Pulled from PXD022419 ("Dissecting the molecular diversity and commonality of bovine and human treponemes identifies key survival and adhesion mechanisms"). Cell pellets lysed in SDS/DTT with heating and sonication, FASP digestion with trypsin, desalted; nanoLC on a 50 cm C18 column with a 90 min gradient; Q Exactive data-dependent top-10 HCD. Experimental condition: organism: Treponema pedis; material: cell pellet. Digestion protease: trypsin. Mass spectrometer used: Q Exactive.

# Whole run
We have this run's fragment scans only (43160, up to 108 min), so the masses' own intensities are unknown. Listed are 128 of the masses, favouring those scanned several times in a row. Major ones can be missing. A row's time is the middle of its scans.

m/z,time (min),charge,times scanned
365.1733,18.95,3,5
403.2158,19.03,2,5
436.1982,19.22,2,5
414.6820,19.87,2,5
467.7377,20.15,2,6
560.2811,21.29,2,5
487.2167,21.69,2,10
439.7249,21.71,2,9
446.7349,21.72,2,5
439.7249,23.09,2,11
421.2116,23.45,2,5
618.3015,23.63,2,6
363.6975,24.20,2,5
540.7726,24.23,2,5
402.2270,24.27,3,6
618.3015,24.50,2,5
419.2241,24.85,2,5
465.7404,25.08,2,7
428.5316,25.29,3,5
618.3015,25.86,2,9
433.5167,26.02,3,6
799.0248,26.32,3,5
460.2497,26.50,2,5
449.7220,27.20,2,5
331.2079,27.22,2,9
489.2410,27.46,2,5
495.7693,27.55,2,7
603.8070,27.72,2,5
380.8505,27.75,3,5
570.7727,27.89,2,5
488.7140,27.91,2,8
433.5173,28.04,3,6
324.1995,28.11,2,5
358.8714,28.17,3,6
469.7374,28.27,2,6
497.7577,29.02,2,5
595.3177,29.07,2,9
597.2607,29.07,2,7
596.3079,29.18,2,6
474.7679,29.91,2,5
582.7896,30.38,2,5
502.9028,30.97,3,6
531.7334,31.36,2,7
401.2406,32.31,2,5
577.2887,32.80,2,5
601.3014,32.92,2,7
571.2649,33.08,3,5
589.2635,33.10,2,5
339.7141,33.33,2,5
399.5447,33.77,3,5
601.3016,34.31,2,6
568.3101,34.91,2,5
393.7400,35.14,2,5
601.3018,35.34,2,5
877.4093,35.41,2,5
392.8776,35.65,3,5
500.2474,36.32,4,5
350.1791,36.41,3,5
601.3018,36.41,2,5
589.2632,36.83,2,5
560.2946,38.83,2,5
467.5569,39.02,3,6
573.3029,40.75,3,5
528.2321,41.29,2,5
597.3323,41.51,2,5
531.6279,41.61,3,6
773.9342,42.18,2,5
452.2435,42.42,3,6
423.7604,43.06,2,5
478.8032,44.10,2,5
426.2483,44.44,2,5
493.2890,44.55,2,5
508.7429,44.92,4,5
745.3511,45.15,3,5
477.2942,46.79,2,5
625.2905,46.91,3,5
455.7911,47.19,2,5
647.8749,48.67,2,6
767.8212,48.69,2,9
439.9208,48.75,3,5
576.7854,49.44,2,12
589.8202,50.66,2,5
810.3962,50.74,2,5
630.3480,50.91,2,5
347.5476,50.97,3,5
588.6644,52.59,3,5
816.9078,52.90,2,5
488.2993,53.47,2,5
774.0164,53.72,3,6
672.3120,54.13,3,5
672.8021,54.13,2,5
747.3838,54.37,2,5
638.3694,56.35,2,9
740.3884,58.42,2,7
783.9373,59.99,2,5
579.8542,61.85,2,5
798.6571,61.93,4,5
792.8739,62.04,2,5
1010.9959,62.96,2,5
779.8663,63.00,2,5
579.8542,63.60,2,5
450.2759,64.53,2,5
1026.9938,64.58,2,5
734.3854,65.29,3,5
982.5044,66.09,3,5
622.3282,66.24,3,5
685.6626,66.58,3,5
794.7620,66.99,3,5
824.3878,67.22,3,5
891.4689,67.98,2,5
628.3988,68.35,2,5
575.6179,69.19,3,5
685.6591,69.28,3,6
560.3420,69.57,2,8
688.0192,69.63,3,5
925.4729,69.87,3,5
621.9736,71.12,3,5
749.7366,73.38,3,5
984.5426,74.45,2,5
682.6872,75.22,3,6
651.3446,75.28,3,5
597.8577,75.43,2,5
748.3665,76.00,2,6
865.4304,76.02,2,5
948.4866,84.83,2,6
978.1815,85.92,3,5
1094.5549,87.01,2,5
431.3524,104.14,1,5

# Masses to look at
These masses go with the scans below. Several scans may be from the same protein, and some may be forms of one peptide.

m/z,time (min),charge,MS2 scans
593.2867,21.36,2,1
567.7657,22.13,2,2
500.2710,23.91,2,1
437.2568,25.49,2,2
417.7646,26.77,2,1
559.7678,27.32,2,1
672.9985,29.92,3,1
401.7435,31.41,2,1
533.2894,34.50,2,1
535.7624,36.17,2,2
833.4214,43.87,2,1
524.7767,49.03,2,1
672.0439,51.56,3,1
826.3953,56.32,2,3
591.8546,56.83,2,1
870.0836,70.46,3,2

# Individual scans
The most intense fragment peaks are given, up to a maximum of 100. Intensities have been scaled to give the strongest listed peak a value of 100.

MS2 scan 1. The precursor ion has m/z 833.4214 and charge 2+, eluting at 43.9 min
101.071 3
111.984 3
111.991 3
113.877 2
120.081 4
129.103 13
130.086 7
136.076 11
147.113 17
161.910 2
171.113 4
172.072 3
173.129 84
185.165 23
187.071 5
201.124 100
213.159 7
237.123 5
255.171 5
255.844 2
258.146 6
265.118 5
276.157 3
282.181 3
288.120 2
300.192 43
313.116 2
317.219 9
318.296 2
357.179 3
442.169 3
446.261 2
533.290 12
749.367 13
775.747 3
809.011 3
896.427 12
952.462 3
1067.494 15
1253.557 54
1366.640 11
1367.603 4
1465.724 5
Best match: SIVIGEGNFSESEAVK
Estimated confidence: high
Matched peaks: 120.081 is F immonium | 129.103 is y_1-H2O | 130.086 is y_1-NH3 | 147.113 is y_1 | 171.113 is int(IG) | 172.072 is int(GN) | 173.129 is a_2 | 185.165 is int(IV-CO) | 187.071 is int(GE) | 201.124 is b_2 | 213.159 is int(IV) | 282.181 is b_3-H2O | 288.120 is int(SEA) | 300.192 is b_3 | 317.219 is y_3 | 357.179 is int(IGEG) | 446.261 is y_4 | 533.290 is y_5 | 749.367 is y_7 | 896.427 is y_8 | 1067.494 is y_10 | 1253.557 is y_12 | 1366.640 is y_13 | 1465.724 is y_14

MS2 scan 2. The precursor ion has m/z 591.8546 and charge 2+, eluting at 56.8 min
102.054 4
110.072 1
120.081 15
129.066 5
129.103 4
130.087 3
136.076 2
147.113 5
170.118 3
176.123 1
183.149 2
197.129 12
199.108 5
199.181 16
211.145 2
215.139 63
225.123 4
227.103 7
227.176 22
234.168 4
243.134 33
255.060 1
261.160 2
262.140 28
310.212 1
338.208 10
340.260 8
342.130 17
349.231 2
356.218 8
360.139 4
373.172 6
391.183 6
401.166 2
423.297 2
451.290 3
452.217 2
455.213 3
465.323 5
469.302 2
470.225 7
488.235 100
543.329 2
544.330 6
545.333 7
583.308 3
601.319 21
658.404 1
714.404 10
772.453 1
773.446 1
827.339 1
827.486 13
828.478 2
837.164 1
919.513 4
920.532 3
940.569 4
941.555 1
Best match: EIILLLPEDK
Estimated confidence: high
Matched peaks: 102.054 is a_1 | 129.103 is y_1-H2O | 130.087 is y_1-NH3 | 147.113 is y_1 | 183.149 is int(LP-CO) | 199.108 is int(PE-CO) | 199.181 is int(II-CO) | 211.145 is int(LP) | 215.139 is a_2 | 225.123 is b_2-H2O | 227.103 is int(PE) | 227.176 is int(II) | 243.134 is b_2 | 262.140 is y_2 | 338.208 is b_3-H2O | 340.260 is int(IIL) | 342.130 is int(PED) | 356.218 is b_3 | 373.172 is y_3-H2O | 391.183 is y_3 | 451.290 is b_4-H2O | 455.213 is int(LPED) | 469.302 is b_4 | 470.225 is y_4-H2O | 488.235 is y_4 | 583.308 is y_5-H2O | 601.319 is y_5 | 714.404 is y_6 | 827.486 is y_7 | 940.569 is y_8

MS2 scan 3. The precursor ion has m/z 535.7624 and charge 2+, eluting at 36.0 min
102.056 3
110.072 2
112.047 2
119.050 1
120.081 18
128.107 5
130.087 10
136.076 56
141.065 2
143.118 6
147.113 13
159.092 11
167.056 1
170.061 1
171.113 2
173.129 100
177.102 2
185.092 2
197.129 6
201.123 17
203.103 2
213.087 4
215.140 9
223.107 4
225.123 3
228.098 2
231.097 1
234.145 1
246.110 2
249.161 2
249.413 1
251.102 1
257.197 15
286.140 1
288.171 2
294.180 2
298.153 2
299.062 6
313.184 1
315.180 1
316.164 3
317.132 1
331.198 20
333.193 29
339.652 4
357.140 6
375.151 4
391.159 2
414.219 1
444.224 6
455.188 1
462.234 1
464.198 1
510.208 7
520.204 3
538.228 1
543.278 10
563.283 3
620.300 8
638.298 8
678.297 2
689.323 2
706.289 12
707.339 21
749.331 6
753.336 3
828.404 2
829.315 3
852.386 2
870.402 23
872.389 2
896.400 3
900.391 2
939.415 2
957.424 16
Best match: SLYSGTEWK
Estimated confidence: high
Matched peaks: 102.056 is E immonium | 130.087 is y_1-NH3 | 136.076 is Y immonium | 147.113 is y_1 | 159.092 is W immonium | 173.129 is a_2 | 201.123 is b_2 | 203.103 is int(TE-CO) | 213.087 is int(TE-H2O) | 223.107 is int(YS-CO) | 228.098 is int(SGT-H2O) | 231.097 is int(TE) | 246.110 is int(SGT) | 251.102 is int(YS) | 315.180 is y_2-H2O | 316.164 is y_2-NH3 | 333.193 is y_2 | 375.151 is int(SGTE) | 444.224 is y_3-H2O | 462.234 is y_3 | 563.283 is y_4 | 620.300 is y_5 | 689.323 is y_6-H2O | 707.339 is y_6 | 852.386 is y_7-H2O | 870.402 is y_7

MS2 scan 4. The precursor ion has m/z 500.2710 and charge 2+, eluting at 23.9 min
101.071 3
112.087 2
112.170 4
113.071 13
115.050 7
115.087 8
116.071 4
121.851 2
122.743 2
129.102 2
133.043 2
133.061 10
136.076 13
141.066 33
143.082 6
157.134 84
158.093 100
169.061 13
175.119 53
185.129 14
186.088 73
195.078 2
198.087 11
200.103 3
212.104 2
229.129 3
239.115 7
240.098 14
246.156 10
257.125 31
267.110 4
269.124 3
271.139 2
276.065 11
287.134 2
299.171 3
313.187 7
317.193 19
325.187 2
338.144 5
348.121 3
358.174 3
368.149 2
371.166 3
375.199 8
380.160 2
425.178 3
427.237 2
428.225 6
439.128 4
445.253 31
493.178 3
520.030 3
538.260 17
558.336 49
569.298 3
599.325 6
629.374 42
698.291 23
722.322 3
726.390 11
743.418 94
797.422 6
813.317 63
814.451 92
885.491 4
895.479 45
Best match: NAANALQAAR
Estimated confidence: high
Matched peaks: 101.071 is Q immonium | 112.087 is R-NH3 immonium | 115.087 is int(AA-CO) | 143.082 is int(AA) | 157.134 is int(AL-CO) | 158.093 is a_2 | 169.061 is b_2-NH3 | 175.119 is y_1 | 185.129 is int(AL) | 186.088 is b_2 | 200.103 is int(QA) | 229.129 is a_3 | 239.115 is b_3-H2O | 240.098 is b_3-NH3 | 246.156 is y_2 | 257.125 is b_3 | 271.139 is int(QAA) | 299.171 is int(NAL) | 313.187 is int(ALQ) | 317.193 is y_3 | 371.166 is b_4 | 425.178 is b_5-NH3 | 428.225 is y_4-NH3 | 445.253 is y_4 | 538.260 is b_6-NH3 | 558.336 is y_5 | 629.374 is y_6 | 726.390 is y_7-NH3 | 743.418 is y_7 | 797.422 is y_8-NH3 | 814.451 is y_8 | 885.491 is y_9

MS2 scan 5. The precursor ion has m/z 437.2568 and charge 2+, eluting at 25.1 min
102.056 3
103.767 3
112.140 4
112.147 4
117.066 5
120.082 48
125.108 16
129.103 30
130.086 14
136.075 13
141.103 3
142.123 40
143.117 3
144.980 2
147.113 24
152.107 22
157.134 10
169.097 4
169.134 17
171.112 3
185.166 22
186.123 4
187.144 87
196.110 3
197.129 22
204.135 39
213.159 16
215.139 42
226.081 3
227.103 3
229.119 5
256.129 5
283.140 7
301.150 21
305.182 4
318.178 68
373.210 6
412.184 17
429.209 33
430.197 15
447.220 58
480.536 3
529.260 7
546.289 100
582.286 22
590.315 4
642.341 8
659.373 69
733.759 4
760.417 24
Best match: LTIVENGK
Estimated confidence: high
Matched peaks: 102.056 is E immonium | 129.103 is y_1-H2O | 130.086 is y_1-NH3 | 147.113 is y_1 | 185.166 is int(IV-CO) | 186.123 is y_2-H2O | 187.144 is a_2 | 197.129 is b_2-H2O | 204.135 is y_2 | 213.159 is int(IV) | 215.139 is b_2 | 229.119 is int(VE) | 301.150 is y_3-NH3 | 318.178 is y_3 | 429.209 is y_4-H2O | 430.197 is y_4-NH3 | 447.220 is y_4 | 529.260 is y_5-NH3 | 546.289 is y_5 | 642.341 is y_6-NH3 | 659.373 is y_6 | 760.417 is y_7

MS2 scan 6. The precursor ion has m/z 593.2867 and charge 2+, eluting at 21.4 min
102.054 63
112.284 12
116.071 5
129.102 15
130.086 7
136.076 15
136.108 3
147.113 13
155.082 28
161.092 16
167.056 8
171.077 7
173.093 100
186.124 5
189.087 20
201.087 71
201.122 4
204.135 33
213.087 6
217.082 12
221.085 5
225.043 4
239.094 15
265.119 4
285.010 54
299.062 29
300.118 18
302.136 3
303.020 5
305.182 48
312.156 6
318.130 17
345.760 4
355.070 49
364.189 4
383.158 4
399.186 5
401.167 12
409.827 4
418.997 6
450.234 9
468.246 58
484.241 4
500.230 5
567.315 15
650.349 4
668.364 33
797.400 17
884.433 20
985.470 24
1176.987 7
Best match: AETSETVYTGK
Estimated confidence: high
Matched peaks: 102.054 is E immonium | 129.102 is y_1-H2O | 130.086 is y_1-NH3 | 136.076 is Y immonium | 147.113 is y_1 | 161.092 is int(TS-CO) | 171.077 is int(TS-H2O) | 173.093 is a_2 | 186.124 is y_2-H2O | 189.087 is int(TS) | 201.087 is b_2 | 201.122 is int(TV) | 204.135 is y_2 | 217.082 is int(SE) | 265.119 is int(YT) | 300.118 is int(ETS-H2O) | 302.136 is b_3 | 305.182 is y_3 | 318.130 is int(ETS) | 364.189 is int(TVY) | 450.234 is y_4-H2O | 468.246 is y_4 | 484.241 is y_9-H2O++ | 567.315 is y_5 | 650.349 is y_6-H2O | 668.364 is y_6 | 797.400 is y_7 | 884.433 is y_8

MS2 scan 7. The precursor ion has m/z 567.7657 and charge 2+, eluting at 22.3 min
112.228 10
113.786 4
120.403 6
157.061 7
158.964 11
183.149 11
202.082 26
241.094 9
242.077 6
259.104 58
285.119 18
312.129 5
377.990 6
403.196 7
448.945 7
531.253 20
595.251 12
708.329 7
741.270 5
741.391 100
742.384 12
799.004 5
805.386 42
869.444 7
Best match: SNGAPLSEGM(ox)R
Estimated confidence: high
Matched peaks: 202.082 is b_2 | 241.094 is b_3-H2O | 242.077 is b_3-NH3 | 259.104 is b_3 | 312.129 is b_4-H2O | 403.196 is y_7++ | 531.253 is y_5-CH4SO | 595.251 is y_5 | 708.329 is y_6 | 741.391 is y_7-CH4SO | 805.386 is y_7 | 869.444 is y_9-CH4SO

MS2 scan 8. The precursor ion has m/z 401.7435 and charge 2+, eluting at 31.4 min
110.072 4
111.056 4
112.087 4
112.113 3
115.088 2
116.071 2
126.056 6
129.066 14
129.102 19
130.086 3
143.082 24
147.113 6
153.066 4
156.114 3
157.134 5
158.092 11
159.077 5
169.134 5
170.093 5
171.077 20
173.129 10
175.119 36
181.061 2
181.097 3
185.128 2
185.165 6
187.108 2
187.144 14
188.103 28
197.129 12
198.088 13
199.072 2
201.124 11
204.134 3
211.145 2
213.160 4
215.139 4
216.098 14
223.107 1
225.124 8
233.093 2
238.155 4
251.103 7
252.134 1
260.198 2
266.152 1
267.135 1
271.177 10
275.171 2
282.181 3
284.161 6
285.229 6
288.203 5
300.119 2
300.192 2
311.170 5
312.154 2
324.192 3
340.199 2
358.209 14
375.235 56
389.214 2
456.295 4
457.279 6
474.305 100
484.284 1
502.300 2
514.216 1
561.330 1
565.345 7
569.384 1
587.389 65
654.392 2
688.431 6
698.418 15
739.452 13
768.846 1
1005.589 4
Best match: NTLVSLR
Estimated confidence: high
Matched peaks: 112.087 is R-NH3 immonium | 158.092 is y_1-NH3 | 173.129 is int(SL-CO) | 175.119 is y_1 | 185.165 is int(LV-CO) | 187.108 is int(VS) | 187.144 is int(TL-CO) | 188.103 is a_2 | 197.129 is int(TL-H2O) | 198.088 is b_2-H2O | 199.072 is b_2-NH3 | 201.124 is int(SL) | 213.160 is int(LV) | 215.139 is int(TL) | 216.098 is b_2 | 271.177 is y_2-NH3 | 282.181 is int(LVS-H2O) | 288.203 is y_2 | 300.192 is int(LVS) | 311.170 is b_3-H2O | 312.154 is b_3-NH3 | 358.209 is y_3-NH3 | 375.235 is y_3 | 456.295 is y_4-H2O | 457.279 is y_4-NH3 | 474.305 is y_4 | 569.384 is y_5-H2O | 587.389 is y_5 | 688.431 is y_6

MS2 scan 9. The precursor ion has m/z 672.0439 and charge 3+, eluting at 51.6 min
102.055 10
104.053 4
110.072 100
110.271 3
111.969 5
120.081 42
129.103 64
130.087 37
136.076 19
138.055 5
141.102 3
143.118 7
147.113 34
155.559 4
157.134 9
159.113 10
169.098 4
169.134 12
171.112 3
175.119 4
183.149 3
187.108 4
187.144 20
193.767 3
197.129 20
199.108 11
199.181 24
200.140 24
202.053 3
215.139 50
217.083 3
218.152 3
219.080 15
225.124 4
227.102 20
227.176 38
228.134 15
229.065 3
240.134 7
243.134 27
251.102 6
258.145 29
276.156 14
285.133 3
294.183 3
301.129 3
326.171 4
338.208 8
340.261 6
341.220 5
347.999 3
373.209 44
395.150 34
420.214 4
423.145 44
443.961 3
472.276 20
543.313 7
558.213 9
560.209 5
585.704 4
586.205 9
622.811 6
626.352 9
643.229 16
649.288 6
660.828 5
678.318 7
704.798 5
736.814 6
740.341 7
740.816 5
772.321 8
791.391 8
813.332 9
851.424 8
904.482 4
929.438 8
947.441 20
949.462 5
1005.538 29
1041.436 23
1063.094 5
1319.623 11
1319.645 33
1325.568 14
Against scan 2, this peptide measures about 831.42 Da heavier. Shared peaks include scan 2's b_2 and y_1. Moved by the same mass: scan 2's y_4 to 1319.645 (y_11 here).
Best match: EIILLLPEDKYQSVPEK
Estimated confidence: fairly high
Matched peaks: 102.055 is a_1 | 129.103 is y_1-H2O | 130.087 is y_1-NH3 | 136.076 is Y immonium | 147.113 is y_1 | 187.108 is y_3++ | 215.139 is a_2 | 225.124 is b_2-H2O | 243.134 is b_2 | 258.145 is y_2-H2O | 276.156 is y_2 | 326.171 is int(VPE) | 338.208 is b_3-H2O | 340.261 is int(IIL) | 373.209 is y_3 | 472.276 is y_4 | 1319.645 is y_11

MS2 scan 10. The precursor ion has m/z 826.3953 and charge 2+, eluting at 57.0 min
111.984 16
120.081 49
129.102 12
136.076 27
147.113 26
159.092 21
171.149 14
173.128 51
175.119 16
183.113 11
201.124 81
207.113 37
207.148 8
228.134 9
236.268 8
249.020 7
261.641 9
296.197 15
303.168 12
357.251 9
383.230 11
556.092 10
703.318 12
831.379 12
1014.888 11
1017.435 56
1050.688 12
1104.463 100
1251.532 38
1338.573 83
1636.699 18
Best match: ISISFSGEQSYFMR
Estimated confidence: high
Matched peaks: 120.081 is F immonium | 136.076 is Y immonium | 173.128 is a_2 | 175.119 is y_1 | 183.113 is b_2-H2O | 201.124 is b_2 | 296.197 is b_3-H2O | 383.230 is b_4-H2O | 703.318 is y_5 | 831.379 is y_6 | 1017.435 is y_8 | 1104.463 is y_9 | 1251.532 is y_10 | 1338.573 is y_11

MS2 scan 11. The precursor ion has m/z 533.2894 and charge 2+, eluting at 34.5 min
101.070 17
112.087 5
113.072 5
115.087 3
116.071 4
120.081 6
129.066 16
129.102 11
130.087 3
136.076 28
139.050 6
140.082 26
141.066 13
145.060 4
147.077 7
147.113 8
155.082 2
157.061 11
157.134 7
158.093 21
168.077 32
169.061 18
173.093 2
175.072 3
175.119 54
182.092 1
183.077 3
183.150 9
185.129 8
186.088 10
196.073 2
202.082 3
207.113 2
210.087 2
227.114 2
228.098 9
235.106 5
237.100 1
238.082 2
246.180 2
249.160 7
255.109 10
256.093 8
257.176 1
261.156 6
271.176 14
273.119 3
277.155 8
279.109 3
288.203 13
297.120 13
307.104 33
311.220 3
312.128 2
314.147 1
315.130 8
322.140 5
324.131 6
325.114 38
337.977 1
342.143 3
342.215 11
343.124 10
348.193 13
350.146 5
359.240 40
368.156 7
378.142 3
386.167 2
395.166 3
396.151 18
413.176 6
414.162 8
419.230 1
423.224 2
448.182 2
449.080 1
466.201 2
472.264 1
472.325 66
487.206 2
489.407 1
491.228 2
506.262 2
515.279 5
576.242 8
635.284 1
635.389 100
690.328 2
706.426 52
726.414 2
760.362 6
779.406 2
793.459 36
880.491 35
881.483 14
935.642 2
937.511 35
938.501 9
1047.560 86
Best match: QGSSAYLALR
Estimated confidence: high
Matched peaks: 101.070 is a_1 | 112.087 is R-NH3 immonium | 136.076 is Y immonium | 145.060 is int(GS) | 147.077 is int(SS-CO) | 157.061 is int(SS-H2O) | 157.134 is int(LA-CO) | 158.093 is a_2 | 168.077 is b_2-H2O | 169.061 is b_2-NH3 | 175.072 is int(SS) | 175.119 is y_1 | 185.129 is int(LA) | 186.088 is b_2 | 207.113 is int(AY-CO) | 235.106 is int(AY) | 249.160 is int(YL-CO) | 255.109 is b_3-H2O | 256.093 is b_3-NH3 | 271.176 is y_2-NH3 | 273.119 is b_3 | 277.155 is int(YL) | 288.203 is y_2 | 322.140 is int(SAY) | 342.143 is b_4-H2O | 342.215 is y_3-NH3 | 343.124 is b_4-NH3 | 348.193 is int(AYL) | 359.240 is y_3 | 413.176 is b_5-H2O | 414.162 is b_5-NH3 | 419.230 is int(AYLA) | 472.325 is y_4 | 576.242 is b_6-H2O | 635.389 is y_5 | 706.426 is y_6 | 760.362 is b_8-H2O | 793.459 is y_7 | 880.491 is y_8 | 937.511 is y_9

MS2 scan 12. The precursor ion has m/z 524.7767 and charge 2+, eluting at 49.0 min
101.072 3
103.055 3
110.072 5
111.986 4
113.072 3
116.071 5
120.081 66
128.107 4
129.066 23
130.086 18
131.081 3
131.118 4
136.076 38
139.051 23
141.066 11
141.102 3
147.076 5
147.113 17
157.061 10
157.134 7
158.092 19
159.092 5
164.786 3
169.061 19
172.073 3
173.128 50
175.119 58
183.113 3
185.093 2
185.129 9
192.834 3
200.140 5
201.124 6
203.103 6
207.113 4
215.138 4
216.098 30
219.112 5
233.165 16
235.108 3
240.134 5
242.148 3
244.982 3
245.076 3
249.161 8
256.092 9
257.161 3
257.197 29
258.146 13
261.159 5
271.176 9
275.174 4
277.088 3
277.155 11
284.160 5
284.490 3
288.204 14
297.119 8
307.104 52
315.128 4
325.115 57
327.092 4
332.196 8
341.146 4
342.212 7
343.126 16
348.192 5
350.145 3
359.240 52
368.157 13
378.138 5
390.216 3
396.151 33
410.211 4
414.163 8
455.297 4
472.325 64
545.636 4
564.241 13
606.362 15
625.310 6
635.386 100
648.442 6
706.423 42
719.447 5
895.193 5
Against scan 11, the neutral mass is about 17.03 Da lighter. Recurring here: scan 11's y_1, y_2, y_3, y_4, y_5 and y_6. Moved by the same mass: scan 11's b_2 to 169.061, b_3 to 256.092.
Best match: (pyro)-QGSSAYLALR
Estimated confidence: high
Matched peaks: 101.072 is Q immonium | 136.076 is Y immonium | 141.066 is a_2 | 157.134 is int(LA-CO) | 158.092 is y_1-NH3 | 169.061 is b_2 | 175.119 is y_1 | 185.129 is int(LA) | 207.113 is int(AY-CO) | 235.108 is int(AY) | 249.161 is int(YL-CO) | 256.092 is b_3 | 271.176 is y_2-NH3 | 277.155 is int(YL) | 288.204 is y_2 | 315.128 is a_4 | 325.115 is b_4-H2O | 342.212 is y_3-NH3 | 343.126 is b_4 | 348.192 is int(AYL) | 359.240 is y_3 | 396.151 is b_5-H2O | 414.163 is b_5 | 455.297 is y_4-NH3 | 472.325 is y_4 | 635.386 is y_5 | 706.423 is y_6

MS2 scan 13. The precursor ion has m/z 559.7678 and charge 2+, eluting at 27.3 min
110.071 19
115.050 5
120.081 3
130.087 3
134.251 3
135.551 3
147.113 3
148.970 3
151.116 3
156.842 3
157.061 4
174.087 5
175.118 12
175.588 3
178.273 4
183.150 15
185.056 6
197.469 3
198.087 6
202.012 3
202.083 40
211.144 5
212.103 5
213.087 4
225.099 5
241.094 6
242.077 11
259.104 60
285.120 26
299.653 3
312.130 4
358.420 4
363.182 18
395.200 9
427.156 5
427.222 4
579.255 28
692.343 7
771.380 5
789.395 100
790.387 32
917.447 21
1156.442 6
Compared with scan 7, the neutral mass is about 16.00 Da lighter. The peaks in common include scan 7's b_2 and b_3. Moved by the same mass, divided by the ion's charge: that scan's y_5 to 579.255, y_6 to 692.343, y_7 to 789.395, y_7++ to 395.200.
Best match: SNGAPLSEGMR
Estimated confidence: high
Matched peaks: 174.087 is a_2 | 175.118 is y_1 | 183.150 is int(PL-CO) | 185.056 is b_2-NH3 | 202.083 is b_2 | 211.144 is int(PL) | 241.094 is b_3-H2O | 242.077 is b_3-NH3 | 259.104 is b_3 | 312.130 is b_4-H2O | 363.182 is y_3 | 395.200 is y_7++ | 427.222 is int(PLSE) | 579.255 is y_5 | 692.343 is y_6 | 771.380 is y_7-H2O | 789.395 is y_7 | 917.447 is y_9

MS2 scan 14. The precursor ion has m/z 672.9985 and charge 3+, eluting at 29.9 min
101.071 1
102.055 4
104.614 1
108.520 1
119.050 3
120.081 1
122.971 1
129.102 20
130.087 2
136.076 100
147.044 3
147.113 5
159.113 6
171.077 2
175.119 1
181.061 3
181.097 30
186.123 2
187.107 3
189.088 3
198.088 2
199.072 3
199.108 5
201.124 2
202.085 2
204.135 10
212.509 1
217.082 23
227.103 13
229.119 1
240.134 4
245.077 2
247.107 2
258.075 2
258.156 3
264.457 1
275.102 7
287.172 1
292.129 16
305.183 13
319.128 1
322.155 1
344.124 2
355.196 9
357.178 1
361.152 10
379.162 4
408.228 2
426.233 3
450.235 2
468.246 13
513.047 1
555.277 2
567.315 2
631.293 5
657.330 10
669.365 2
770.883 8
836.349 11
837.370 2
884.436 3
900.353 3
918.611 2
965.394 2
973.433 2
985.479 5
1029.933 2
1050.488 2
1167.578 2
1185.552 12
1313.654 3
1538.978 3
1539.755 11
Relative to scan 6, this peptide measures about 831.41 Da heavier. Shared peaks include scan 6's y_1, y_2, y_3, y_4, y_5 and y_8.
Best match: YQSVPEKAETSETVYTGK
Estimated confidence: high
Matched peaks: 101.071 is Q immonium | 102.055 is E immonium | 129.102 is y_1-H2O | 130.087 is y_1-NH3 | 136.076 is Y immonium | 147.113 is y_1 | 171.077 is int(TS-H2O) | 186.123 is y_2-H2O | 187.107 is y_2-NH3 | 189.088 is int(TS) | 199.072 is int(SE-H2O) | 199.108 is int(PE-CO) | 201.124 is int(TV) | 204.135 is y_2 | 217.082 is int(SE) | 227.103 is int(PE) | 275.102 is b_2-NH3 | 287.172 is y_3-H2O | 292.129 is b_2 | 305.183 is y_3 | 355.196 is int(PEK) | 361.152 is b_3-H2O | 379.162 is b_3 | 426.233 is int(PEKA) | 450.235 is y_4-H2O | 468.246 is y_4 | 555.277 is int(PEKAE) | 567.315 is y_5 | 657.330 is y_12++ | 884.436 is y_8 | 985.479 is y_9 | 1313.654 is y_12 | 1539.755 is y_14

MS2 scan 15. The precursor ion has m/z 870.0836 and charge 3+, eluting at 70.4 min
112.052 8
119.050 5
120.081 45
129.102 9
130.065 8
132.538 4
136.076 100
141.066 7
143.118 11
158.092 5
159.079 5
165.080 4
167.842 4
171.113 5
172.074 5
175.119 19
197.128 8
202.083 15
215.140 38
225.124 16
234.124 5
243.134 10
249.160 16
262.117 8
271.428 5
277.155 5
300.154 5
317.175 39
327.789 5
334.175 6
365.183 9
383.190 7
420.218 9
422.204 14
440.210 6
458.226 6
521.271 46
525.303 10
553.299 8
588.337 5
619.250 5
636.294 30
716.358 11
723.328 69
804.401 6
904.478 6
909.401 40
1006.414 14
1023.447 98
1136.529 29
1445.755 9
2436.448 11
Best match: ELGTGIYISNFNYLNWSDTSSAR
Estimated confidence: high
Matched peaks: 120.081 is F immonium | 136.076 is Y immonium | 143.118 is int(LG-CO) | 158.092 is y_1-NH3 | 171.113 is int(LG) | 175.119 is y_1 | 202.083 is int(SN) | 215.140 is a_2 | 225.124 is b_2-H2O | 234.124 is int(NF-CO) | 243.134 is b_2 | 249.160 is int(IY-CO) | 262.117 is int(NF) | 277.155 is int(IY) | 300.154 is b_3 | 334.175 is int(GIY) | 383.190 is b_4-H2O | 420.218 is y_4 | 440.210 is b_5-H2O | 458.226 is b_5 | 521.271 is y_5 | 553.299 is b_6-H2O | 636.294 is y_6 | 716.358 is b_7-H2O | 723.328 is y_7 | 909.401 is y_8 | 1006.414 is y_9-NH3 | 1023.447 is y_9 | 1136.529 is y_10

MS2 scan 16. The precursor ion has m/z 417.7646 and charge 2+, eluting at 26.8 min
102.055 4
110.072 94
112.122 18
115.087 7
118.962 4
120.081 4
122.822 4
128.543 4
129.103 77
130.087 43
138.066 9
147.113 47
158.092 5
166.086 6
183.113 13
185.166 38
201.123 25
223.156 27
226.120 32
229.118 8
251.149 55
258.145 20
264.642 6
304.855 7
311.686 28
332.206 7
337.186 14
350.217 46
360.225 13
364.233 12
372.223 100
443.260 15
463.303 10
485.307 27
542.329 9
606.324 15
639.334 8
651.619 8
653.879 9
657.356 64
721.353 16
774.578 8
Best match: VLHIPQK
Estimated confidence: fairly high
Matched peaks: 110.072 is H immonium | 129.103 is y_1-H2O | 130.087 is y_1-NH3 | 147.113 is y_1 | 185.166 is a_2 | 223.156 is int(LH-CO) | 226.120 is int(PQ) | 251.149 is int(LH) | 258.145 is y_2-NH3 | 311.686 is y_5++ | 332.206 is b_3-H2O | 350.217 is b_3 | 364.233 is int(LHI) | 372.223 is y_3 | 463.303 is b_4 | 485.307 is y_4

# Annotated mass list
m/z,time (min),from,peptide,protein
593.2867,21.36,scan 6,AETSETVYTGK,Zn-dependent protease (S5ZP27)
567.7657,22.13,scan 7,SNGAPLSEGM(ox)R,Zn-dependent protease (S5ZP27)
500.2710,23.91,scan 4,NAANALQAAR,Zn-dependent protease (S5ZP27)
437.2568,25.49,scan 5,LTIVENGK,Zn-dependent protease (S5ZP27)
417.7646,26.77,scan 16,VLHIPQK,Zn-dependent protease (S5ZP27)
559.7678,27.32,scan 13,SNGAPLSEGMR,Zn-dependent protease (S5ZP27)
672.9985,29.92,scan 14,YQSVPEKAETSETVYTGK,Zn-dependent protease (S5ZP27)
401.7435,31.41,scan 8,NTLVSLR,Zn-dependent protease (S5ZP27)
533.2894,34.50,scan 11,QGSSAYLALR,Zn-dependent protease (S5ZP27)
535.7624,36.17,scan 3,SLYSGTEWK,Zn-dependent protease (S5ZP27)
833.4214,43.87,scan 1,SIVIGEGNFSESEAVK,Zn-dependent protease (S5ZP27)
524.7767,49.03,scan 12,(pyro)-QGSSAYLALR,Zn-dependent protease (S5ZP27)
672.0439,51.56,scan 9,EIILLLPEDKYQSVPEK,Zn-dependent protease (S5ZP27)
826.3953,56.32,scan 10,ISISFSGEQSYFMR,Zn-dependent protease (S5ZP27)
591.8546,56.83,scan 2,EIILLLPEDK,Zn-dependent protease (S5ZP27)
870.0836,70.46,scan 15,ELGTGIYISNFNYLNWSDTSSAR,Zn-dependent protease (S5ZP27)

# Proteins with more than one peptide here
- Scans 1, 2, 3, 4, 5, 6, 7, 8, 9, 10, 11, 12, 13, 14, 15 and 16: 14 peptides of Zn-dependent protease (TPE_1903, S5ZP27, Treponema pedis). These scans cover residues 26-39, 83-120, 184-192, 209-215, 250-259, 294-301, 304-310 and 319-368 of its 444 residues.